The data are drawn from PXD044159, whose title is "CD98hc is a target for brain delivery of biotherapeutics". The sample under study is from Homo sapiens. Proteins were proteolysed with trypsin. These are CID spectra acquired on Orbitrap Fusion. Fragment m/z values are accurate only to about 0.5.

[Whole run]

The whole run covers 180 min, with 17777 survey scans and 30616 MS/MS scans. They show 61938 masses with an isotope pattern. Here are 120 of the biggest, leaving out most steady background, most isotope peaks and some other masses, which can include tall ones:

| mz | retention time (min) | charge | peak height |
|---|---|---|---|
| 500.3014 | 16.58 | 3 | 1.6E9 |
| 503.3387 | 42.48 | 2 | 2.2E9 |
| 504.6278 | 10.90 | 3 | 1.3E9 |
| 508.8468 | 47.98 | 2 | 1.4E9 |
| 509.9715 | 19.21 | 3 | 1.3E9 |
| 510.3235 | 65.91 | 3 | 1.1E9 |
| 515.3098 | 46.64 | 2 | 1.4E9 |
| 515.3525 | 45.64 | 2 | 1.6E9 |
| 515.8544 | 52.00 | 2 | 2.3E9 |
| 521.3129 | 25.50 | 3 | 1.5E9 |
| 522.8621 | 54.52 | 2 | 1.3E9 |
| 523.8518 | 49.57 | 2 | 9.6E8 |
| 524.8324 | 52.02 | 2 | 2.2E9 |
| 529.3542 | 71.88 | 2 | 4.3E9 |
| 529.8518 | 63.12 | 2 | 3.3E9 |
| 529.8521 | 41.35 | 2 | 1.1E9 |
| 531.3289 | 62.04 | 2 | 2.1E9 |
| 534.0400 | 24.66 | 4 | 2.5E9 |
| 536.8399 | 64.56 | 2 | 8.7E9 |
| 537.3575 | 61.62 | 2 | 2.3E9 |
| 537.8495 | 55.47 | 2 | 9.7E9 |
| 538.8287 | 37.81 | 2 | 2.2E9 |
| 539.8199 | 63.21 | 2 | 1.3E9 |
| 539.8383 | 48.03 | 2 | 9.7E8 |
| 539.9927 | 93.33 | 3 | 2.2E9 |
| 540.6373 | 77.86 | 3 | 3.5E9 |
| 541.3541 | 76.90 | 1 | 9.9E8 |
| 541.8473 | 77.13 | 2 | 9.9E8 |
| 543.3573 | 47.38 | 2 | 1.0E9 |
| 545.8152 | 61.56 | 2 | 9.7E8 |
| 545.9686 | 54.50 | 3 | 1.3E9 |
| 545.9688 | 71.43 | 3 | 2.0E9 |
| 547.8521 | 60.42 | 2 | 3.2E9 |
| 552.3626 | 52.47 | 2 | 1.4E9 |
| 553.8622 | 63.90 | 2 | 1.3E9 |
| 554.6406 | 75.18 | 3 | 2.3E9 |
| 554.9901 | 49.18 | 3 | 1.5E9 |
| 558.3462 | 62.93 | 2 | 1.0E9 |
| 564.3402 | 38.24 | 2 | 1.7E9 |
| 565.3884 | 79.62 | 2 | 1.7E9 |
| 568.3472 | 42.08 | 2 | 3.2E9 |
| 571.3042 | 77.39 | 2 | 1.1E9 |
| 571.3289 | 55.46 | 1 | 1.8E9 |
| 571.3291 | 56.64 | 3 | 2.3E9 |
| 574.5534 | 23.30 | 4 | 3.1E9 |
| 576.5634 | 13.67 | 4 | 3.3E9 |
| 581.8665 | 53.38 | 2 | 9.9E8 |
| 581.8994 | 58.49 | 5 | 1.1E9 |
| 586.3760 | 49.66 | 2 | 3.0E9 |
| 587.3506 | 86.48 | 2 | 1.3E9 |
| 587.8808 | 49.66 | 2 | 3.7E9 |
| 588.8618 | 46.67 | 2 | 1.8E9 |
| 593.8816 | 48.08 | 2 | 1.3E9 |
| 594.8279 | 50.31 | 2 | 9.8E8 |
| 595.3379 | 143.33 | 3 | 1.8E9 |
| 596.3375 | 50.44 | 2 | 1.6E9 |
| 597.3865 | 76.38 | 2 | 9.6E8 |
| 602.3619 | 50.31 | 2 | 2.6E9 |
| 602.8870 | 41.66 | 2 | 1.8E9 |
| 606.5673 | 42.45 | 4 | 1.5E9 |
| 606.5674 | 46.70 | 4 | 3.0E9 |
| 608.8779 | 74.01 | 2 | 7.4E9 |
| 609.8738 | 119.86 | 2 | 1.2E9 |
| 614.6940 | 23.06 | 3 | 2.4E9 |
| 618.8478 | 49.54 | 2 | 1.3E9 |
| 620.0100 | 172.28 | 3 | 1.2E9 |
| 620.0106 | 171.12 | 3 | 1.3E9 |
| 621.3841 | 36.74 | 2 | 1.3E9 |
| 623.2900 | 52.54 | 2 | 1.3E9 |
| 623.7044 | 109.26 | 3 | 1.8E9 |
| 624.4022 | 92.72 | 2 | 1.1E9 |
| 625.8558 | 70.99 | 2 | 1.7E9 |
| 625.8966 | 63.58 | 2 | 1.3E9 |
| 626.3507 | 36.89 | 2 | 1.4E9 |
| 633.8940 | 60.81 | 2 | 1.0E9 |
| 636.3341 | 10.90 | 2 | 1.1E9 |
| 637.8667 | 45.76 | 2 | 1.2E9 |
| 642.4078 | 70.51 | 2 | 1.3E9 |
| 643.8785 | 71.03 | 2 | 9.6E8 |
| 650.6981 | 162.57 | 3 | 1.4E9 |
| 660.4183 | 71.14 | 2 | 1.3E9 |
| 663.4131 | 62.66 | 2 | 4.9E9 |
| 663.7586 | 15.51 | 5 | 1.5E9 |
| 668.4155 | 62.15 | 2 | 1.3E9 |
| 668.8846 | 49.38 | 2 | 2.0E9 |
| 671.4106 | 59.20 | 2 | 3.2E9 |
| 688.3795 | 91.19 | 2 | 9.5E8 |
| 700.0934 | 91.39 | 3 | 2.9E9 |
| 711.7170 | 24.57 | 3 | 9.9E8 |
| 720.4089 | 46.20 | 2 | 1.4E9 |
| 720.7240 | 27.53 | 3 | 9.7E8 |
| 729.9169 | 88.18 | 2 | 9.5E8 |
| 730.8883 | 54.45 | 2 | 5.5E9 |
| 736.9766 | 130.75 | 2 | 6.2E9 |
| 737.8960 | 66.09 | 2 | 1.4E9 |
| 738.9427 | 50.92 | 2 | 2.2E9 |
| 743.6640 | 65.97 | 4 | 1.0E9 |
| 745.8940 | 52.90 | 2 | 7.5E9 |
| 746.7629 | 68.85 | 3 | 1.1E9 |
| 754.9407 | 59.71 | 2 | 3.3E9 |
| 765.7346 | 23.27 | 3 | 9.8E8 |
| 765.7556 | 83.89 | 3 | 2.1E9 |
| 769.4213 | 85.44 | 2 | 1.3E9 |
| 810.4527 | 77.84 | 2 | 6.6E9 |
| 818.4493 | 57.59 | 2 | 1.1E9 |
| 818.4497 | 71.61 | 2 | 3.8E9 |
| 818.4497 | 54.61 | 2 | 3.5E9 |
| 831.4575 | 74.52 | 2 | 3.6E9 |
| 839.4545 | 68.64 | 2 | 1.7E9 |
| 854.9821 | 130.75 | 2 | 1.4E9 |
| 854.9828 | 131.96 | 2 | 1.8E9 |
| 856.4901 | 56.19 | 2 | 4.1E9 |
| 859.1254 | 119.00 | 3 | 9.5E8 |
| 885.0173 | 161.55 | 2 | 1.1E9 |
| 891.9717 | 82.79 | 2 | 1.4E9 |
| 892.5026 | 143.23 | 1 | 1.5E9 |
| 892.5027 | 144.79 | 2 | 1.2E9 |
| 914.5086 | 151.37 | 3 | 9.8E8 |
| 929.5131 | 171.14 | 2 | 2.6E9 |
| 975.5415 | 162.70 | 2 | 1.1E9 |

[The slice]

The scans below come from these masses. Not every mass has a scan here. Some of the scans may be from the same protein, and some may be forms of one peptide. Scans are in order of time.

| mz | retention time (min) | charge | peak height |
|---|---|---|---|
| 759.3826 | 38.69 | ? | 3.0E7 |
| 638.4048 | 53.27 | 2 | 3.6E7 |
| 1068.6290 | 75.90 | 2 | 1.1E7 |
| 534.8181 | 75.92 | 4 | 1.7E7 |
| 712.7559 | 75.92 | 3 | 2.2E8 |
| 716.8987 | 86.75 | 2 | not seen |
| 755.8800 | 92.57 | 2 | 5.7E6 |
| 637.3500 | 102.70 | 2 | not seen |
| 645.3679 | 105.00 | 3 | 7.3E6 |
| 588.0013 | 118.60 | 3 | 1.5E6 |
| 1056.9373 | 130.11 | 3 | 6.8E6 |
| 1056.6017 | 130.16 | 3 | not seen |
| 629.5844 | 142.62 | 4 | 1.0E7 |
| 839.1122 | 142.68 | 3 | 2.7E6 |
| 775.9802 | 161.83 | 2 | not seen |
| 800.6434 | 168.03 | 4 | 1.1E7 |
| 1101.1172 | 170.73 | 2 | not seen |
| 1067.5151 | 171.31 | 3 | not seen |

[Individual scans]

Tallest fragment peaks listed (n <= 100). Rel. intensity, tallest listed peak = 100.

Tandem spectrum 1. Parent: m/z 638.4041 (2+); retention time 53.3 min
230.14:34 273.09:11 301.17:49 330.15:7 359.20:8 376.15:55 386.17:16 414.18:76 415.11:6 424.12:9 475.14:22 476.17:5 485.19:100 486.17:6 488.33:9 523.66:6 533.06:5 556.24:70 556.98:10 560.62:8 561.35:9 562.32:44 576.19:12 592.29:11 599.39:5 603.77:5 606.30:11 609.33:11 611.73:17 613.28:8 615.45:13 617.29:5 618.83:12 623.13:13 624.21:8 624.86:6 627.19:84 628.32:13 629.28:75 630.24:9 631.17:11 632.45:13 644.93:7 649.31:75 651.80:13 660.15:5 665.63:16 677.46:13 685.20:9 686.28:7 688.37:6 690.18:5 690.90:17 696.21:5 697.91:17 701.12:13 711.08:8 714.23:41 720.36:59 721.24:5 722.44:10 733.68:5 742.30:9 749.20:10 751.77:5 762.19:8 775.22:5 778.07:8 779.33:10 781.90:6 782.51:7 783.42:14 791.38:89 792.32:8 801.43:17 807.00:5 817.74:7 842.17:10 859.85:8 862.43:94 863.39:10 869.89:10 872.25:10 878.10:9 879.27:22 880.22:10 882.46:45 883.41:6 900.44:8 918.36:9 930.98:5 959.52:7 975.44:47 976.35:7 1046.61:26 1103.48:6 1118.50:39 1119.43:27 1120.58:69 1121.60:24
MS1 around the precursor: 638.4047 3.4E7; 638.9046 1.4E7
Proposed peptides:
* [TMT6plex]-ALAAASSVK[TMT6plex] [99%]
From: Serine/threonine-protein kinase DCLK2 (DCLK2, Q8N568)
Assignments:
mz,ion
273.09,a1
301.17,b1
359.20,y1-NH3
376.15,y1
386.17,a2
414.18,b2
415.11,b2 isotope
475.14,y2
476.17,y2 isotope
485.19,b3
486.17,b3 isotope
488.33,y8++
556.24,b4
562.32,y3
599.39,a5
609.33,b5-H2O
627.19,b5
628.32,b5 isotope
629.28,p-H2O++
649.31,y4
714.23,b6
720.36,y5
721.24,y5 isotope
783.42,b7-H2O
791.38,y6
792.32,y6 isotope
801.43,b7
862.43,y7
863.39,y7 isotope
882.46,b8-H2O
883.41,b8-H2O isotope
900.44,b8
975.44,y8
976.35,y8 isotope

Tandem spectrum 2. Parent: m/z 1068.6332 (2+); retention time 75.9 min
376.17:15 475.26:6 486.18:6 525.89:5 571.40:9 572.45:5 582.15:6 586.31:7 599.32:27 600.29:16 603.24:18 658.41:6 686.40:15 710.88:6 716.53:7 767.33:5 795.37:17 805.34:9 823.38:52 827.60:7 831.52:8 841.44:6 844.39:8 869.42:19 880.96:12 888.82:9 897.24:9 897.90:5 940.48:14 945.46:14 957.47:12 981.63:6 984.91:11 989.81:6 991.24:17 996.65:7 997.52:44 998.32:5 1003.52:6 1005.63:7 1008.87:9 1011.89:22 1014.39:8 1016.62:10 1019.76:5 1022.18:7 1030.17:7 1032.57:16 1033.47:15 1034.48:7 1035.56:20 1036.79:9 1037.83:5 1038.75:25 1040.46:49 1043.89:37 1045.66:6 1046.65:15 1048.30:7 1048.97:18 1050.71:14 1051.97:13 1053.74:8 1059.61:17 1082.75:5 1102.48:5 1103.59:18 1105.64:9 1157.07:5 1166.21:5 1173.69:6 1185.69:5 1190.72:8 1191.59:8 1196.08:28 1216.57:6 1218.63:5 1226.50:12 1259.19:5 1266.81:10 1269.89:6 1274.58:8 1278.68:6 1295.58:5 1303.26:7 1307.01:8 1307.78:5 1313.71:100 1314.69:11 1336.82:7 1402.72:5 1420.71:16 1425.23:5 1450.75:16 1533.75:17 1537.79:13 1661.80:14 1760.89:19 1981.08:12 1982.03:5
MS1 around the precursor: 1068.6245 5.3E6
Proposed peptides:
* [TMT6plex]-LQQSHPLSATQIQVK[TMT6plex] [99%]
From: Spectrin alpha chain, non-erythrocytic 1 (SPTAN1, Q13813)
Assignments:
mz,ion
376.17,y1
475.26,y2
571.40,a3
582.15,b3-NH3
586.31,y3-NH3
599.32,b3
603.24,y3
658.41,a4
686.40,b4
716.53,y4
767.33,b12++
795.37,a5
805.34,b5-H2O
823.38,b5
844.39,y5
880.96,b14++
945.46,y6
1016.62,y7
1059.61,p-H2O++
1102.48,b8-H2O
1103.59,y8
1173.69,b9-H2O
1191.59,b9
1216.57,y9
1274.58,b10-H2O
1313.71,y10
1314.69,y10 isotope
1402.72,b11-H2O
1420.71,b11
1450.75,y11
1533.75,b12
1537.79,y12
1661.80,b13
1760.89,b14

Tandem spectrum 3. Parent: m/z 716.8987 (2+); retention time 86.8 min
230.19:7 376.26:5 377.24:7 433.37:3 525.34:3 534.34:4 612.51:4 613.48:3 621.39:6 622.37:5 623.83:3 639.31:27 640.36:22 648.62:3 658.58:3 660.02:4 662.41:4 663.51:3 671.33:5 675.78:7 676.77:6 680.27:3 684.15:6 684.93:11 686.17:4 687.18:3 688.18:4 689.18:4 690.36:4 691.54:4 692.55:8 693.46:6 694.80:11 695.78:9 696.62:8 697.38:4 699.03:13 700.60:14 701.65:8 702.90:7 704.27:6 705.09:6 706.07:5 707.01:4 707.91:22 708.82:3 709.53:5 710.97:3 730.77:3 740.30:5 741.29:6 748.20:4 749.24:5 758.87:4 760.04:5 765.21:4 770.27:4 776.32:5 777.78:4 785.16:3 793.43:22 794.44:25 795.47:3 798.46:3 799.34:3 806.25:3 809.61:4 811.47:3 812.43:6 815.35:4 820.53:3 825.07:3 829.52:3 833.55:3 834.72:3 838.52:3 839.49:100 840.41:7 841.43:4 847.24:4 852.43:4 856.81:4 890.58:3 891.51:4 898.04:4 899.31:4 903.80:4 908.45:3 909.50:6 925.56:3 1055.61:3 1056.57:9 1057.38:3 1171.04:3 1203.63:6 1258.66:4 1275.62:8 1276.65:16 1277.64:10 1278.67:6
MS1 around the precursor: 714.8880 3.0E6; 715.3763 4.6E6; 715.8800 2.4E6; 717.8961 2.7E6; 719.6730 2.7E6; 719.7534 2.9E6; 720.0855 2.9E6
Proposed peptides:
* [TMT6plex]-FM[Oxidation]DVTFAK[TMT6plex] [75%]
* anything else [25%]
From: Dynein axonemal heavy chain 5 (DNAH5, Q8TE73), if the peptide is right
Assignments:
mz,ion
376.26,y1
377.24,b1
621.39,b3-H2O
639.31,b3
707.91,p-H2O++
794.44,y5
795.47,y5 isotope
811.47,a5
839.49,b5
840.41,b5 isotope
891.51,y6-H2O
909.50,y6
1056.57,y7
1057.38,y7 isotope

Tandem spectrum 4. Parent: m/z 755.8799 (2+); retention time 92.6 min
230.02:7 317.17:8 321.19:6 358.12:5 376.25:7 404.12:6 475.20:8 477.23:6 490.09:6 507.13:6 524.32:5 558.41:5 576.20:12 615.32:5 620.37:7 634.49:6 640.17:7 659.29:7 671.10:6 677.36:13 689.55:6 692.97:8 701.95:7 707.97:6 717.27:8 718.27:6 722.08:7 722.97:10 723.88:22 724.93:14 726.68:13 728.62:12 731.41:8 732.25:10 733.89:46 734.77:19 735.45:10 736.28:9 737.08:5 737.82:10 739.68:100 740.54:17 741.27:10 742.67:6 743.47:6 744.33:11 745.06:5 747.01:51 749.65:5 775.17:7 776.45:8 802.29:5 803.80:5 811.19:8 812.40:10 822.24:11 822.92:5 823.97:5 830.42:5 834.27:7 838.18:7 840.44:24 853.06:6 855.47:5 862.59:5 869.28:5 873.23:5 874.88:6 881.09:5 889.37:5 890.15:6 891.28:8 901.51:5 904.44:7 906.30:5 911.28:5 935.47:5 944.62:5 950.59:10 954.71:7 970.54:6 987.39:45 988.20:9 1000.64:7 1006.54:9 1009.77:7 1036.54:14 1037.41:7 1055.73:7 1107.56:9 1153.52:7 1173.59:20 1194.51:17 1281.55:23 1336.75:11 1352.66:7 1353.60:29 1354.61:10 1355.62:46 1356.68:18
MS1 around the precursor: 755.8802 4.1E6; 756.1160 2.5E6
Proposed peptides:
* [TMT6plex]-SSATTYFWYR [99%]
From: Sodium-dependent neutral amino acid transporter SLC6A17 (SLC6A17, Q9H1V8)
Assignments:
mz,ion
317.17,b1
321.19,y2-NH3
376.25,a2
475.20,b3
524.32,y3
558.41,b4-H2O
576.20,b4
659.29,b5-H2O
677.36,b5
747.01,p-H2O++
812.40,a6
840.44,b6
935.47,y6
987.39,b7
988.20,b7 isotope
1036.54,y7
1037.41,y7 isotope
1107.56,y8
1173.59,b8
1194.51,y9
1336.75,b9

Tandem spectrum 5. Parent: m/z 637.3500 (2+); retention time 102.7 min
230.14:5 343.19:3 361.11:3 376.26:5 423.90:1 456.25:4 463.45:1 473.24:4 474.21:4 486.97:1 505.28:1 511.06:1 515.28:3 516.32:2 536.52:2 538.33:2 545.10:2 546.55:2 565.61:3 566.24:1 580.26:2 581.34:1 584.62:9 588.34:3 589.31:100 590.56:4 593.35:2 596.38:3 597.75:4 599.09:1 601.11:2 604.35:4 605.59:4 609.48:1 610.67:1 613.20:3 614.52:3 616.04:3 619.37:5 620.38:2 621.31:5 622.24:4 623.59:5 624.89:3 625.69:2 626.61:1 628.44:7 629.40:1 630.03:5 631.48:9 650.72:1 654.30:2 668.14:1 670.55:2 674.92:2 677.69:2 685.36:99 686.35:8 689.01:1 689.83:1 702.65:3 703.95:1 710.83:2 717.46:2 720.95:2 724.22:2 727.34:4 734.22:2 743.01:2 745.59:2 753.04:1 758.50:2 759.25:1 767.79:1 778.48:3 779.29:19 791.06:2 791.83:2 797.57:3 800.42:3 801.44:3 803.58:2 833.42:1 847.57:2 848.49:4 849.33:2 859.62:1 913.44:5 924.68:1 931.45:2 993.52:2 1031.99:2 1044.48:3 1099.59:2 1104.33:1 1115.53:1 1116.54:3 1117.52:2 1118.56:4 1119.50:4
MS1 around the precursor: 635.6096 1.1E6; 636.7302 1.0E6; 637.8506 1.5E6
Proposed peptides:
* [TMT6plex]-MLDPQVWR [98%]
From: Sodium-dependent neutral amino acid transporter SLC6A17 (SLC6A17, Q9H1V8)
Assignments:
mz,ion
456.25,b2-H2O
474.21,b2
588.34,y4
589.31,b3
685.36,y5
686.35,b4
800.42,y6

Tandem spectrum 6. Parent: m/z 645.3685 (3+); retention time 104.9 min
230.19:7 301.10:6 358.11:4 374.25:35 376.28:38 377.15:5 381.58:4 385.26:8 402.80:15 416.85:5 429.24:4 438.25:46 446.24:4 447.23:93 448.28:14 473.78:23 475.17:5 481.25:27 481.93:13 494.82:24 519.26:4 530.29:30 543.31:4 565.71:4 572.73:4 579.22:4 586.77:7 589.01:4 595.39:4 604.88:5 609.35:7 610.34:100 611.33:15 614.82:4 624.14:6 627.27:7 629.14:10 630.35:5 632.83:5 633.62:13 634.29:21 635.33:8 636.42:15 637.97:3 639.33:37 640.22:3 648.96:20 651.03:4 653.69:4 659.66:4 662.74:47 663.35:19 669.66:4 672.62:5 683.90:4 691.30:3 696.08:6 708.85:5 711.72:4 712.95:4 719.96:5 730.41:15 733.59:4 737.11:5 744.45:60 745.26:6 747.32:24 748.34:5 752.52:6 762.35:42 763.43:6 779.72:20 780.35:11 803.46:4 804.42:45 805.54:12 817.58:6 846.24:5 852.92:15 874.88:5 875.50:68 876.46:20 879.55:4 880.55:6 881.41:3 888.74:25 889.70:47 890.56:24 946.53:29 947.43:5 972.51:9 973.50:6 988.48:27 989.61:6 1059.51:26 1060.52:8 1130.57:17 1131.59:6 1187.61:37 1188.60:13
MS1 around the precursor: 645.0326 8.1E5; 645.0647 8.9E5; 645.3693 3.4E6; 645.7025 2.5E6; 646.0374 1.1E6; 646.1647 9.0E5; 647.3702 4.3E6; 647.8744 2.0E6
Proposed peptides:
* [TMT6plex]-AFADQLIAAGHYAK[TMT6plex] [99%]
From: Spectrin alpha chain, non-erythrocytic 1 (SPTAN1, Q13813)
Assignments:
mz,ion
301.10,b1
374.25,y4++
376.28,y1
377.15,y1 isotope
402.80,y5++
438.25,y6++ or b6++
447.23,y2
473.78,y7++
494.82,b7++
519.26,b3
530.29,y8++ or b8++
586.77,y9++
610.34,y3
611.33,y3 isotope
634.29,b4
635.33,b4 isotope
639.33,p-H2O+++
651.03,y10++
662.74,b11++
730.41,y4-NH3
747.32,y4
748.34,y4 isotope
762.35,b5
763.43,b5 isotope
779.72,b13++
804.42,y5
805.54,y5 isotope
817.58,y13++
875.50,y6 or b6
946.53,y7
947.43,y7 isotope
988.48,b7
989.61,b7 isotope
1059.51,b8 or y8
1130.57,b9
1131.59,b9 isotope
1187.61,b10
1188.60,b10 isotope

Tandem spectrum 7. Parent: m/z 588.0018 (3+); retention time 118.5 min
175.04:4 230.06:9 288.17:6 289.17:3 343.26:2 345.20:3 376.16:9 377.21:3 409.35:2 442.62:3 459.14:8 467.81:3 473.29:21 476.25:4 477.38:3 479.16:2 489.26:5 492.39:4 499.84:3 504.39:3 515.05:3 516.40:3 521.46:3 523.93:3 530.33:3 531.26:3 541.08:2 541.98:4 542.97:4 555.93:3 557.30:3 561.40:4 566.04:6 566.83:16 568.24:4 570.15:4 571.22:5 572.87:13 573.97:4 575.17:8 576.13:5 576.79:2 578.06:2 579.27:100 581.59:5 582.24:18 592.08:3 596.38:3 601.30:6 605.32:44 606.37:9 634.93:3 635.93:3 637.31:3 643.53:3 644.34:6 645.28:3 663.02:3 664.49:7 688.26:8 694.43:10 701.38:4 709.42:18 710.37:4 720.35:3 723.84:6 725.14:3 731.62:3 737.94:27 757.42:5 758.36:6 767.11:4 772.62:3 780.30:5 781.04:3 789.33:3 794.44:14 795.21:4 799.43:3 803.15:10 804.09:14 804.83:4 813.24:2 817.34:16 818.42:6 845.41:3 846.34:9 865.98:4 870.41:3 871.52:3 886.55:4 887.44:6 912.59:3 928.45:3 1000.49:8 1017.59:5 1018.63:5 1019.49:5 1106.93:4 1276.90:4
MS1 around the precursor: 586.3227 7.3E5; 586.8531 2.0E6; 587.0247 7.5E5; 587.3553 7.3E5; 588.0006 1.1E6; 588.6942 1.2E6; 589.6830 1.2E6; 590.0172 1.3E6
Proposed peptides:
* [TMT6plex]-DMVITRPDIGFLR [99%]
From: Clavesin-2 (CLVS2, Q5SYC1)
Assignments:
mz,ion
175.04,y1
288.17,y2
345.20,b1
473.29,b6++ or y12+++
476.25,b2
575.17,b3
579.27,b8++
582.24,p-H2O+++
605.32,y5
606.37,y5 isotope
688.26,b4
709.42,y12++
720.35,y6
737.94,b11++
789.33,b5
794.44,b12++
817.34,y7
818.42,y7 isotope

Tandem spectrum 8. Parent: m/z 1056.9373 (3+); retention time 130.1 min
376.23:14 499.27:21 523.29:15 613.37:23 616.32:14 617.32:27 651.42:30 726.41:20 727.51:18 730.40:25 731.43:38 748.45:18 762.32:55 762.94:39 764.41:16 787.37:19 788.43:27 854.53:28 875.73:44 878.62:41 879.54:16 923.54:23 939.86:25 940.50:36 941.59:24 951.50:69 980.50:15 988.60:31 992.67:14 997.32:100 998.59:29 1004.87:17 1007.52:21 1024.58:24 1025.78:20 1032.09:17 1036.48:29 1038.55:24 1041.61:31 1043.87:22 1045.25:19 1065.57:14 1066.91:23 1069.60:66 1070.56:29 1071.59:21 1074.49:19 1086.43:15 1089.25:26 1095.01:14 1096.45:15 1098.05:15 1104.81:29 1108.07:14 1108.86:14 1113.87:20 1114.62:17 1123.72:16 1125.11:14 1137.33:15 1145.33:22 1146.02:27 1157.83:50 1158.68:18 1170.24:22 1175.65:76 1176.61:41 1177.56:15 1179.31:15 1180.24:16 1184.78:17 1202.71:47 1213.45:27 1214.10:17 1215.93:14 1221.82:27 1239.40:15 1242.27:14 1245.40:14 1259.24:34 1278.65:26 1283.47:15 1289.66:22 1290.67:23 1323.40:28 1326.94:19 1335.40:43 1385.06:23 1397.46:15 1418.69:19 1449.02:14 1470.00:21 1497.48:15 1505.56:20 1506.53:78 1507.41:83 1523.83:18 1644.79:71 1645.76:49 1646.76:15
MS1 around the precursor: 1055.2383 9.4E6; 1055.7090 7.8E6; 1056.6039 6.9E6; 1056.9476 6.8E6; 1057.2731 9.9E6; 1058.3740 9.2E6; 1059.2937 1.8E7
Proposed peptides:
* [TMT6plex]-GLVNLQSGAPK[TMT6plex]PEENPSLNIQFK[TMT6plex] with an M+1 precursor [70%]
* [TMT6plex]-GLVNLQSGAPK[TMT6plex]PEENPSLN[Deamidated]IQFK[TMT6plex] [10%]
* anything else [20%]
From: AP-3 complex subunit mu-1 (AP3M1, Q9Y2T2), if the peptide is right
Assignments under the best match:
mz,ion
376.23,y1
499.27,b3
523.29,y2
613.37,b4
651.42,y3
726.41,b5
762.32,b11++
764.41,y4
854.53,b6
875.73,b13++
878.62,y5
879.54,y5 isotope
923.54,b7-H2O or y21+++
940.50,b14++
997.32,b15++
998.59,b8
1069.60,b9
1070.56,b9 isotope
1089.25,b17++
1157.83,y17++
1175.65,y8
1176.61,y8 isotope
1202.71,b19++
1221.82,y18++
1259.24,b20++
1289.66,y9
1323.40,b21++
1335.40,y20++
1385.06,y21++
1418.69,y10
1523.83,b11
1644.79,y12
1645.76,y12 isotope

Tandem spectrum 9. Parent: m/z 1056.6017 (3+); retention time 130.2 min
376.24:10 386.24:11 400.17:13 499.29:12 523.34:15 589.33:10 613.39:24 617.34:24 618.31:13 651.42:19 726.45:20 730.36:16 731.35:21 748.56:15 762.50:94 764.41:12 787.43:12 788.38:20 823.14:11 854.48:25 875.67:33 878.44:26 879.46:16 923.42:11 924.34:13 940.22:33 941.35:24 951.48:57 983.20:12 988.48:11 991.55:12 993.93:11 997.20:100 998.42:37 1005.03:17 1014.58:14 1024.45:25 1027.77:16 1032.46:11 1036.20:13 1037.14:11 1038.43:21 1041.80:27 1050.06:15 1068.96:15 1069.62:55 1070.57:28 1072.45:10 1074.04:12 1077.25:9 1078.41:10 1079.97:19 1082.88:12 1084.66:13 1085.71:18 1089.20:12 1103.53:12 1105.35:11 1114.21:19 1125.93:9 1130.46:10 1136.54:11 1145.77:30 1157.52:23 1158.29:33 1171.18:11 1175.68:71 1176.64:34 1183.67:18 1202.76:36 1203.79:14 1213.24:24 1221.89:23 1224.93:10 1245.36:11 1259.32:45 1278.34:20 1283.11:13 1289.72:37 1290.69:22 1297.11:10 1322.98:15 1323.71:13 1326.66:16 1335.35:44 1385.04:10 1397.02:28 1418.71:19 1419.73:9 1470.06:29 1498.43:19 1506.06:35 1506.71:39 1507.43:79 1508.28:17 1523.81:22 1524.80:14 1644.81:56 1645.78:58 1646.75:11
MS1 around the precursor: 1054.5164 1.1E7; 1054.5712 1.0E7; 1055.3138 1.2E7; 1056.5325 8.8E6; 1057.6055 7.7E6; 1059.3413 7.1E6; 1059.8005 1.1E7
Proposed peptides:
* [TMT6plex]-GLVNLQSGAPK[TMT6plex]PEENPSLNIQFK[TMT6plex] [99%]
From: AP-3 complex subunit mu-1 (AP3M1, Q9Y2T2)
Assignments:
mz,ion
376.24,y1
400.17,b2
499.29,b3
523.34,y2
613.39,b4
651.42,y3
726.45,b5
762.50,b11++
764.41,y4
823.14,y12++
854.48,b6
875.67,b13++
878.44,y5
879.46,y5 isotope
940.22,b14++
991.55,y6
997.20,b15++
1050.06,y14++
1069.62,b9
1070.57,b9 isotope
1085.71,y15++
1089.20,b17++
1114.21,y16++
1145.77,b18++
1175.68,y8
1176.64,y8 isotope
1202.76,b19++
1221.89,y18++
1259.32,b20++
1278.34,y19++
1289.72,y9
1290.69,y9 isotope
1323.71,b21++
1335.35,y20++
1385.04,y21++
1397.02,b22++
1418.71,y10
1419.73,y10 isotope
1523.81,b11
1524.80,b11 isotope
1644.81,y12
1645.78,y12 isotope

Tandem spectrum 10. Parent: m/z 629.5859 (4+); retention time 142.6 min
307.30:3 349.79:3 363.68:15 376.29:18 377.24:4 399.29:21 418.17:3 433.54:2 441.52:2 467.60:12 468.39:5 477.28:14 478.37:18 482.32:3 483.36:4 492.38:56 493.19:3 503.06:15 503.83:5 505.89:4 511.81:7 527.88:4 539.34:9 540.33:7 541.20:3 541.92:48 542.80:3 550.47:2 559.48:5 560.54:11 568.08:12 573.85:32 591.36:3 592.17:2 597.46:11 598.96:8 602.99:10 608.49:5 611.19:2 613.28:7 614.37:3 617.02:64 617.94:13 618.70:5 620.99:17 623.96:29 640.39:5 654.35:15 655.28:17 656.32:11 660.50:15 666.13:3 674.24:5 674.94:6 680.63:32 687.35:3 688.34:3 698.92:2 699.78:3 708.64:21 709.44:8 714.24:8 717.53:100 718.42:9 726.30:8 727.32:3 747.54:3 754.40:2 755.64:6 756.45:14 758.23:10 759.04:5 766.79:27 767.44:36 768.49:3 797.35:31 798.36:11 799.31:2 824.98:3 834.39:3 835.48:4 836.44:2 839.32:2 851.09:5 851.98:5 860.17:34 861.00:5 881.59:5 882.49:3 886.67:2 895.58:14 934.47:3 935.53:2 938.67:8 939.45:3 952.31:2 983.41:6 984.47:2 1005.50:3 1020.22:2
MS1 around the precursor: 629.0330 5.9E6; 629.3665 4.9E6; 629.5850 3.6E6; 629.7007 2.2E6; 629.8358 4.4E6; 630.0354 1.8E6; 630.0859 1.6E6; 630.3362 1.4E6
Proposed peptides:
* [TMT6plex]-HDMLAWVNDSLHLNYTK[TMT6plex] [99%]
From: Microtubule-associated protein RP/EB family member 3 (MAPRE3, Q9UPY8)
Assignments:
mz,ion
363.68,b4++
376.29,y1
377.24,y1 isotope
399.29,b5++
477.28,y2
482.32,b2
492.38,b6++
503.06,y6++
541.92,b7++
573.85,y12+++
597.46,y13+++
602.99,y8++
613.28,b3
614.37,b3 isotope
640.39,y3
660.50,y9++
680.63,b15+++
717.53,y10++
726.30,b4
727.32,b4 isotope
754.40,y4
756.45,b11++
766.79,y11++
797.35,b5
798.36,b5 isotope
860.17,y12++
895.58,y13++
983.41,b6
984.47,b6 isotope

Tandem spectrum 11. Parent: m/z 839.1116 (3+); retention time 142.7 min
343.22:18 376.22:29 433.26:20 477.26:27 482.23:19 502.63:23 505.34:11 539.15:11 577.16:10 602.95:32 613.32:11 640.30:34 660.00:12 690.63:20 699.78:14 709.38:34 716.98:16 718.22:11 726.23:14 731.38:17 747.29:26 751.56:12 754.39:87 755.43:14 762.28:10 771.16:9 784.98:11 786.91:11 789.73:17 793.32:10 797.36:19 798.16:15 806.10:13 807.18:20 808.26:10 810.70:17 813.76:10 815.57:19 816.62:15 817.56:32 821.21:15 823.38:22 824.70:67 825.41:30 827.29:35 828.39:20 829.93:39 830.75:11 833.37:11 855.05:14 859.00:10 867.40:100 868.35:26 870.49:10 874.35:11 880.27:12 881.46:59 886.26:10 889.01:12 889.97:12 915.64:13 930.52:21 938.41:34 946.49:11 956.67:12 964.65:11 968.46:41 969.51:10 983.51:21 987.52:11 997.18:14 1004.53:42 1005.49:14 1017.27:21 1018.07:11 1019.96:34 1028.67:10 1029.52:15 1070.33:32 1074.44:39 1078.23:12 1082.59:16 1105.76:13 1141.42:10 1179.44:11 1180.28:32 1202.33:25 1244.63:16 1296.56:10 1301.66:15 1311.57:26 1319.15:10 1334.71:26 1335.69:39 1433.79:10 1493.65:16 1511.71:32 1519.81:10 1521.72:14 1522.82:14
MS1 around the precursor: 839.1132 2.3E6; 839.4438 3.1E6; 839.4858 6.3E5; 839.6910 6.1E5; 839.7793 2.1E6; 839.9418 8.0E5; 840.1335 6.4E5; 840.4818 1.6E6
The same neutral mass as scan 10, at another charge and at about the same time. Shared peaks include scan 10's b3, b5, b6, y1, y2, y3, y4 and y8++.
Proposed peptides:
* [TMT6plex]-HDMLAWVNDSLHLNYTK[TMT6plex] [99%]
From: Microtubule-associated protein RP/EB family member 3 (MAPRE3, Q9UPY8)
Assignments:
mz,ion
376.22,y1
477.26,y2
482.23,b2
602.95,y8++
613.32,b3
640.30,y3
699.78,b10++
754.39,y4
755.43,y4 isotope
797.36,b5
824.70,b12++
833.37,p-H2O+++
867.40,y5
868.35,y5 isotope
881.46,b13++
938.41,b14++
983.51,b6
987.52,y6-NH3
1004.53,y6
1005.49,y6 isotope
1019.96,b15++
1070.33,b16++
1082.59,b7
1311.57,b9
1433.79,y10
1493.65,b11-H2O
1511.71,b11

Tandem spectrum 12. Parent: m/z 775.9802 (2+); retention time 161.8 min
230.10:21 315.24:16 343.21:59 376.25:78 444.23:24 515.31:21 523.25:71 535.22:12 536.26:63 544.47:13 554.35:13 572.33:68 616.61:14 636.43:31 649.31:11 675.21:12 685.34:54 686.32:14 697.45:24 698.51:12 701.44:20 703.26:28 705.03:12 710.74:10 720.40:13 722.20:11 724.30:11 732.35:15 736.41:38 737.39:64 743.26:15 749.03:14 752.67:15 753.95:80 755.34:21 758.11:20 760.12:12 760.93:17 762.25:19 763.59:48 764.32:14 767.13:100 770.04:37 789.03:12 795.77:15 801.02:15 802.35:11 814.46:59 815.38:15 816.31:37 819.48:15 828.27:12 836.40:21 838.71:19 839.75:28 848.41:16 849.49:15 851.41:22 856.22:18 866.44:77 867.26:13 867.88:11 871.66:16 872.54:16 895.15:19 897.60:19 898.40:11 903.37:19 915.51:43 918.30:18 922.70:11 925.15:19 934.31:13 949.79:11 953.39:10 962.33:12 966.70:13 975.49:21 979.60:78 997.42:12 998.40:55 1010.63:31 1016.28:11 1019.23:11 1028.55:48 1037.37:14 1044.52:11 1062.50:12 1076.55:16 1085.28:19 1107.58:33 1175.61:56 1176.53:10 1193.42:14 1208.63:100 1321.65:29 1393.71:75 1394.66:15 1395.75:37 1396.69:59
Proposed peptides:
* [TMT6plex]-LTQIETLFK[TMT6plex] [99%]
From: Creatine kinase B-type (CKB, P12277)
Assignments:
mz,ion
315.24,a1
343.21,b1
376.25,y1
444.23,b2
523.25,y2
554.35,b3-H2O or y7++
572.33,b3
636.43,y3
685.34,b4
686.32,b4 isotope
720.40,y4-NH3
737.39,y4
767.13,p-H2O++
814.46,b5
815.38,b5 isotope
848.41,y5-H2O
866.44,y5
867.26,y5 isotope
915.51,b6
979.60,y6
1028.55,b7
1107.58,y7
1175.61,b8
1176.53,b8 isotope
1208.63,y8

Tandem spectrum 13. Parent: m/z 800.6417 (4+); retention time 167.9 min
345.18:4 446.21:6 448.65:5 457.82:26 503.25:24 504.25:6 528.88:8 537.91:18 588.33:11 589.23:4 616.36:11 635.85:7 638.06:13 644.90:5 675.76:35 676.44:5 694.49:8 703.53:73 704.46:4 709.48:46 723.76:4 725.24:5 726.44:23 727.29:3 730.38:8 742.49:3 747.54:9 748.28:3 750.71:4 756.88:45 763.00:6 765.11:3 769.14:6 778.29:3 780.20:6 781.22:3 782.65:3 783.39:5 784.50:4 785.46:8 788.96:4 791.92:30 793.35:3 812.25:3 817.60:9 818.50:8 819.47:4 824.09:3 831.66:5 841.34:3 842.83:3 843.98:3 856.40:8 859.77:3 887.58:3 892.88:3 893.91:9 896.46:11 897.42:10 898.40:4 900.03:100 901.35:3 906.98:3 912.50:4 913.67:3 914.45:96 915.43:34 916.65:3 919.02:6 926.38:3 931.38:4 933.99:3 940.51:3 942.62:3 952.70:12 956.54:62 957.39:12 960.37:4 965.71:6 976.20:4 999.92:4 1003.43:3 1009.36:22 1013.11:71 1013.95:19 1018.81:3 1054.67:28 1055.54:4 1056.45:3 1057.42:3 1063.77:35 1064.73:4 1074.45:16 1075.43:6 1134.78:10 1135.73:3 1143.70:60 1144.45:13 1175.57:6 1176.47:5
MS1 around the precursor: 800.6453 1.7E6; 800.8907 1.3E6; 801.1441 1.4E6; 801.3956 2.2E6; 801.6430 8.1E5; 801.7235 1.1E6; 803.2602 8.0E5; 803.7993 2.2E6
Proposed peptides:
* [TMT6plex]-DYEFM[Oxidation]WNPHLGYILTC[Carbamidomethyl]PSNLGTGLR [99%]
From: Creatine kinase B-type (CKB, P12277)
Assignments:
mz,ion
446.21,y4
457.82,y9++
503.25,y5
504.25,y5 isotope
537.91,y10++
588.33,y11++
616.36,y6
730.38,y7
817.60,y8
896.46,y9-H2O
900.03,b12++
914.45,y9
915.43,y9 isotope
931.38,b5
952.70,y24+++
956.54,b13++
1013.11,b14++
1054.67,b15-H2O++
1063.77,b15++
1074.45,y10
1075.43,y10 isotope
1143.70,b16++
1175.57,y11
1176.47,y11 isotope

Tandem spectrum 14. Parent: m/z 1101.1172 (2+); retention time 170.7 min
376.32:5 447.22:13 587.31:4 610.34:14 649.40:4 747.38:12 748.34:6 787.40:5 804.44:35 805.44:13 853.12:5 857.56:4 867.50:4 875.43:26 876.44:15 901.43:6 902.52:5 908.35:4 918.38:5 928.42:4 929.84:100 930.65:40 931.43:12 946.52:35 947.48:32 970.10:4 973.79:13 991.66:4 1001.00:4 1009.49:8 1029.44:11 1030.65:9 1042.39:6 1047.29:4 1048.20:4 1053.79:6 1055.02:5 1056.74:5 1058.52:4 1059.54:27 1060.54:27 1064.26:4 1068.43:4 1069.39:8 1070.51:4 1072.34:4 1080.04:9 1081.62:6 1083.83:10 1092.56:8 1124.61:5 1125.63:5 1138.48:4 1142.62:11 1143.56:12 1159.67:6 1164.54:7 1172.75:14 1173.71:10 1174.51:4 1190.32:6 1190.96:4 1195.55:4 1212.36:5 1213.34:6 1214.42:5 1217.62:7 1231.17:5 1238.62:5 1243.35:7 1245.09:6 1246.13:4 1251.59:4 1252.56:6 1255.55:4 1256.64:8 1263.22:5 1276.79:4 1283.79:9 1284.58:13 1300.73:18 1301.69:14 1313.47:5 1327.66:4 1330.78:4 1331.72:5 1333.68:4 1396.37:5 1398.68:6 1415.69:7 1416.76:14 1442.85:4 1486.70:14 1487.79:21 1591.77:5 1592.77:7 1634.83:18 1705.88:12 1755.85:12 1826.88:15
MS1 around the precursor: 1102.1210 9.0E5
Relative to scan 6, this peptide measures about 267.14 Da heavier. The peaks in common include that scan's y1, y2, y3, y4, y5 and y7. Shifted by that mass: that scan's b4 to 901.43 (b9 here), b5 to 1029.44 (b10 here), b7 to 1255.55 (b12 here).
Proposed peptides:
* IAALQAFADQLIAAGHYAK[TMT6plex] [99%]
From: Spectrin alpha chain, non-erythrocytic 1 (SPTAN1, Q13813)
Assignments:
mz,ion
376.32,y1
447.22,y2
610.34,y3
747.38,y4
748.34,y4 isotope
787.40,y5-NH3
804.44,y5
805.44,y5 isotope
853.12,y14++
875.43,y6
876.44,y6 isotope
901.43,b9
928.42,y7-H2O
946.52,y7
973.79,y16++
1029.44,b10
1059.54,y8
1124.61,b11-H2O
1142.62,b11
1172.75,y9
1173.71,y9 isotope
1238.62,b12-NH3
1255.55,b12
1283.79,y10-NH3
1300.73,y10
1301.69,y10 isotope
1398.68,y11-NH3
1415.69,y11
1486.70,y12
1591.77,b16

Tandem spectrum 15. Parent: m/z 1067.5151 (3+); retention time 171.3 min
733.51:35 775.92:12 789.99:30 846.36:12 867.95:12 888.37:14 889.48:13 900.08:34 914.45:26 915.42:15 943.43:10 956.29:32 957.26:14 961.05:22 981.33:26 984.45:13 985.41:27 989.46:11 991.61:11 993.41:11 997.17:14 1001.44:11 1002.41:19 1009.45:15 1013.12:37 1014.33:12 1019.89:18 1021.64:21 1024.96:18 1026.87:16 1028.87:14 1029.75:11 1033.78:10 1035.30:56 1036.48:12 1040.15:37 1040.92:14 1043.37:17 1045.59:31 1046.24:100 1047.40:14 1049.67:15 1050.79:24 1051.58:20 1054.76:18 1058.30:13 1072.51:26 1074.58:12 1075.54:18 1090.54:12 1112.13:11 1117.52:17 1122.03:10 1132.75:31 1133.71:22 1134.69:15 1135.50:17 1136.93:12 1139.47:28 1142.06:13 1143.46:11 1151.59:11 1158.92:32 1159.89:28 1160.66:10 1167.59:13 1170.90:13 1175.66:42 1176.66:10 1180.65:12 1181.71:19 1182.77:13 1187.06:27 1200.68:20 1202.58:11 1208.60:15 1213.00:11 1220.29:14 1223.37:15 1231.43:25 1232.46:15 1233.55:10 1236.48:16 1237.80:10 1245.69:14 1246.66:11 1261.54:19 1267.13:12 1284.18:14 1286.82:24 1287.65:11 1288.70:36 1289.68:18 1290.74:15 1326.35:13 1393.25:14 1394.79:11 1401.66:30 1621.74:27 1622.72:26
Proposed peptides:
* [TMT6plex]-DYEFM[Oxidation]WNPHLGYILTC[Carbamidomethyl]PSN[Deamidated]LGTGLR [35%]
* [TMT6plex]-DYEFM[Oxidation]WNPHLGYILTC[Carbamidomethyl]PSNLGTGLR with an M+1 precursor [30%]
* [TMT6plex]-DYEFMW[Oxidation]N[Deamidated]PHLGYILTC[Carbamidomethyl]PSNLGTGLR [10%]
* [TMT6plex]-DYEFM[Oxidation]WN[Deamidated]PHLGYILTC[Carbamidomethyl]PSNLGTGLR [5%]
* anything else [20%]
From: Creatine kinase B-type (CKB, P12277), if the peptide is right
Assignments under the best match:
mz,ion
733.51,b9++
789.99,b10++
900.08,b12++
956.29,b13++
1013.12,b14++
1075.54,y10
1117.52,b6
1231.43,b7
1232.46,b7 isotope

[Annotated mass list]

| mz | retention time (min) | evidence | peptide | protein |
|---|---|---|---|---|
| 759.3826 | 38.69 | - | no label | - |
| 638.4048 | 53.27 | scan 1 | [TMT6plex]-ALAAASSVK[TMT6plex] | DCLK2 |
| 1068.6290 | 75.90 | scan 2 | [TMT6plex]-LQQSHPLSATQIQVK[TMT6plex] | SPTAN1 |
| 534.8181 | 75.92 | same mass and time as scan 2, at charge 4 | [TMT6plex]-LQQSHPLSATQIQVK[TMT6plex] | SPTAN1 |
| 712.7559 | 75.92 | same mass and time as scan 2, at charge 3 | [TMT6plex]-LQQSHPLSATQIQVK[TMT6plex] | SPTAN1 |
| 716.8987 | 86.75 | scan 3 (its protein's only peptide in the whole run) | [TMT6plex]-FM[Oxidation]DVTFAK[TMT6plex] (uncertain) | DNAH5, if the peptide is right (rests on one peptide) |
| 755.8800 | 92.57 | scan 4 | [TMT6plex]-SSATTYFWYR | SLC6A17 |
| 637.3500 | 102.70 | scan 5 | [TMT6plex]-MLDPQVWR | SLC6A17 |
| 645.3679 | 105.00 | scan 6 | [TMT6plex]-AFADQLIAAGHYAK[TMT6plex] | SPTAN1 |
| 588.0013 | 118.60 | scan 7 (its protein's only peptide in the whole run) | [TMT6plex]-DMVITRPDIGFLR | CLVS2 (rests on one peptide) |
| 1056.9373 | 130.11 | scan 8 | [TMT6plex]-GLVNLQSGAPK[TMT6plex]PEENPSLNIQFK[TMT6plex] with an M+1 precursor (uncertain) | AP3M1, if the peptide is right |
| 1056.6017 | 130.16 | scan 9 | [TMT6plex]-GLVNLQSGAPK[TMT6plex]PEENPSLNIQFK[TMT6plex] | AP3M1 |
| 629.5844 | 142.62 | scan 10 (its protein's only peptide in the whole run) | [TMT6plex]-HDMLAWVNDSLHLNYTK[TMT6plex] | MAPRE3 (rests on one peptide) |
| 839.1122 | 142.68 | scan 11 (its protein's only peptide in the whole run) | [TMT6plex]-HDMLAWVNDSLHLNYTK[TMT6plex] | MAPRE3 (rests on one peptide) |
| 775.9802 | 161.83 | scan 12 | [TMT6plex]-LTQIETLFK[TMT6plex] | CKB |
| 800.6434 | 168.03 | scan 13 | [TMT6plex]-DYEFM[Oxidation]WNPHLGYILTC[Carbamidomethyl]PSNLGTGLR | CKB |
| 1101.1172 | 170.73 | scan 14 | IAALQAFADQLIAAGHYAK[TMT6plex] | SPTAN1 |
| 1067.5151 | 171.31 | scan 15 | [TMT6plex]-DYEFM[Oxidation]WNPHLGYILTC[Carbamidomethyl]PSN[Deamidated]LGTGLR (only a guess) | CKB, if the peptide is right |

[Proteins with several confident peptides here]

- Scans 2, 6 and 14: 3 peptides of Spectrin alpha chain, non-erythrocytic 1 (SPTAN1, Q13813). These scans cover residues 321-335 and 1501-1519 of its 2472 residues.
- Scans 4 and 5: 2 peptides of Sodium-dependent neutral amino acid transporter SLC6A17 (SLC6A17, Q9H1V8). These scans cover residues 199-208 and 292-299 of its 727 residues.
- Scans 12 and 13: 2 peptides of Creatine kinase B-type (CKB, P12277). These scans cover residues 257-265 and 268-292 of its 381 residues. Scan 15 may belong here too.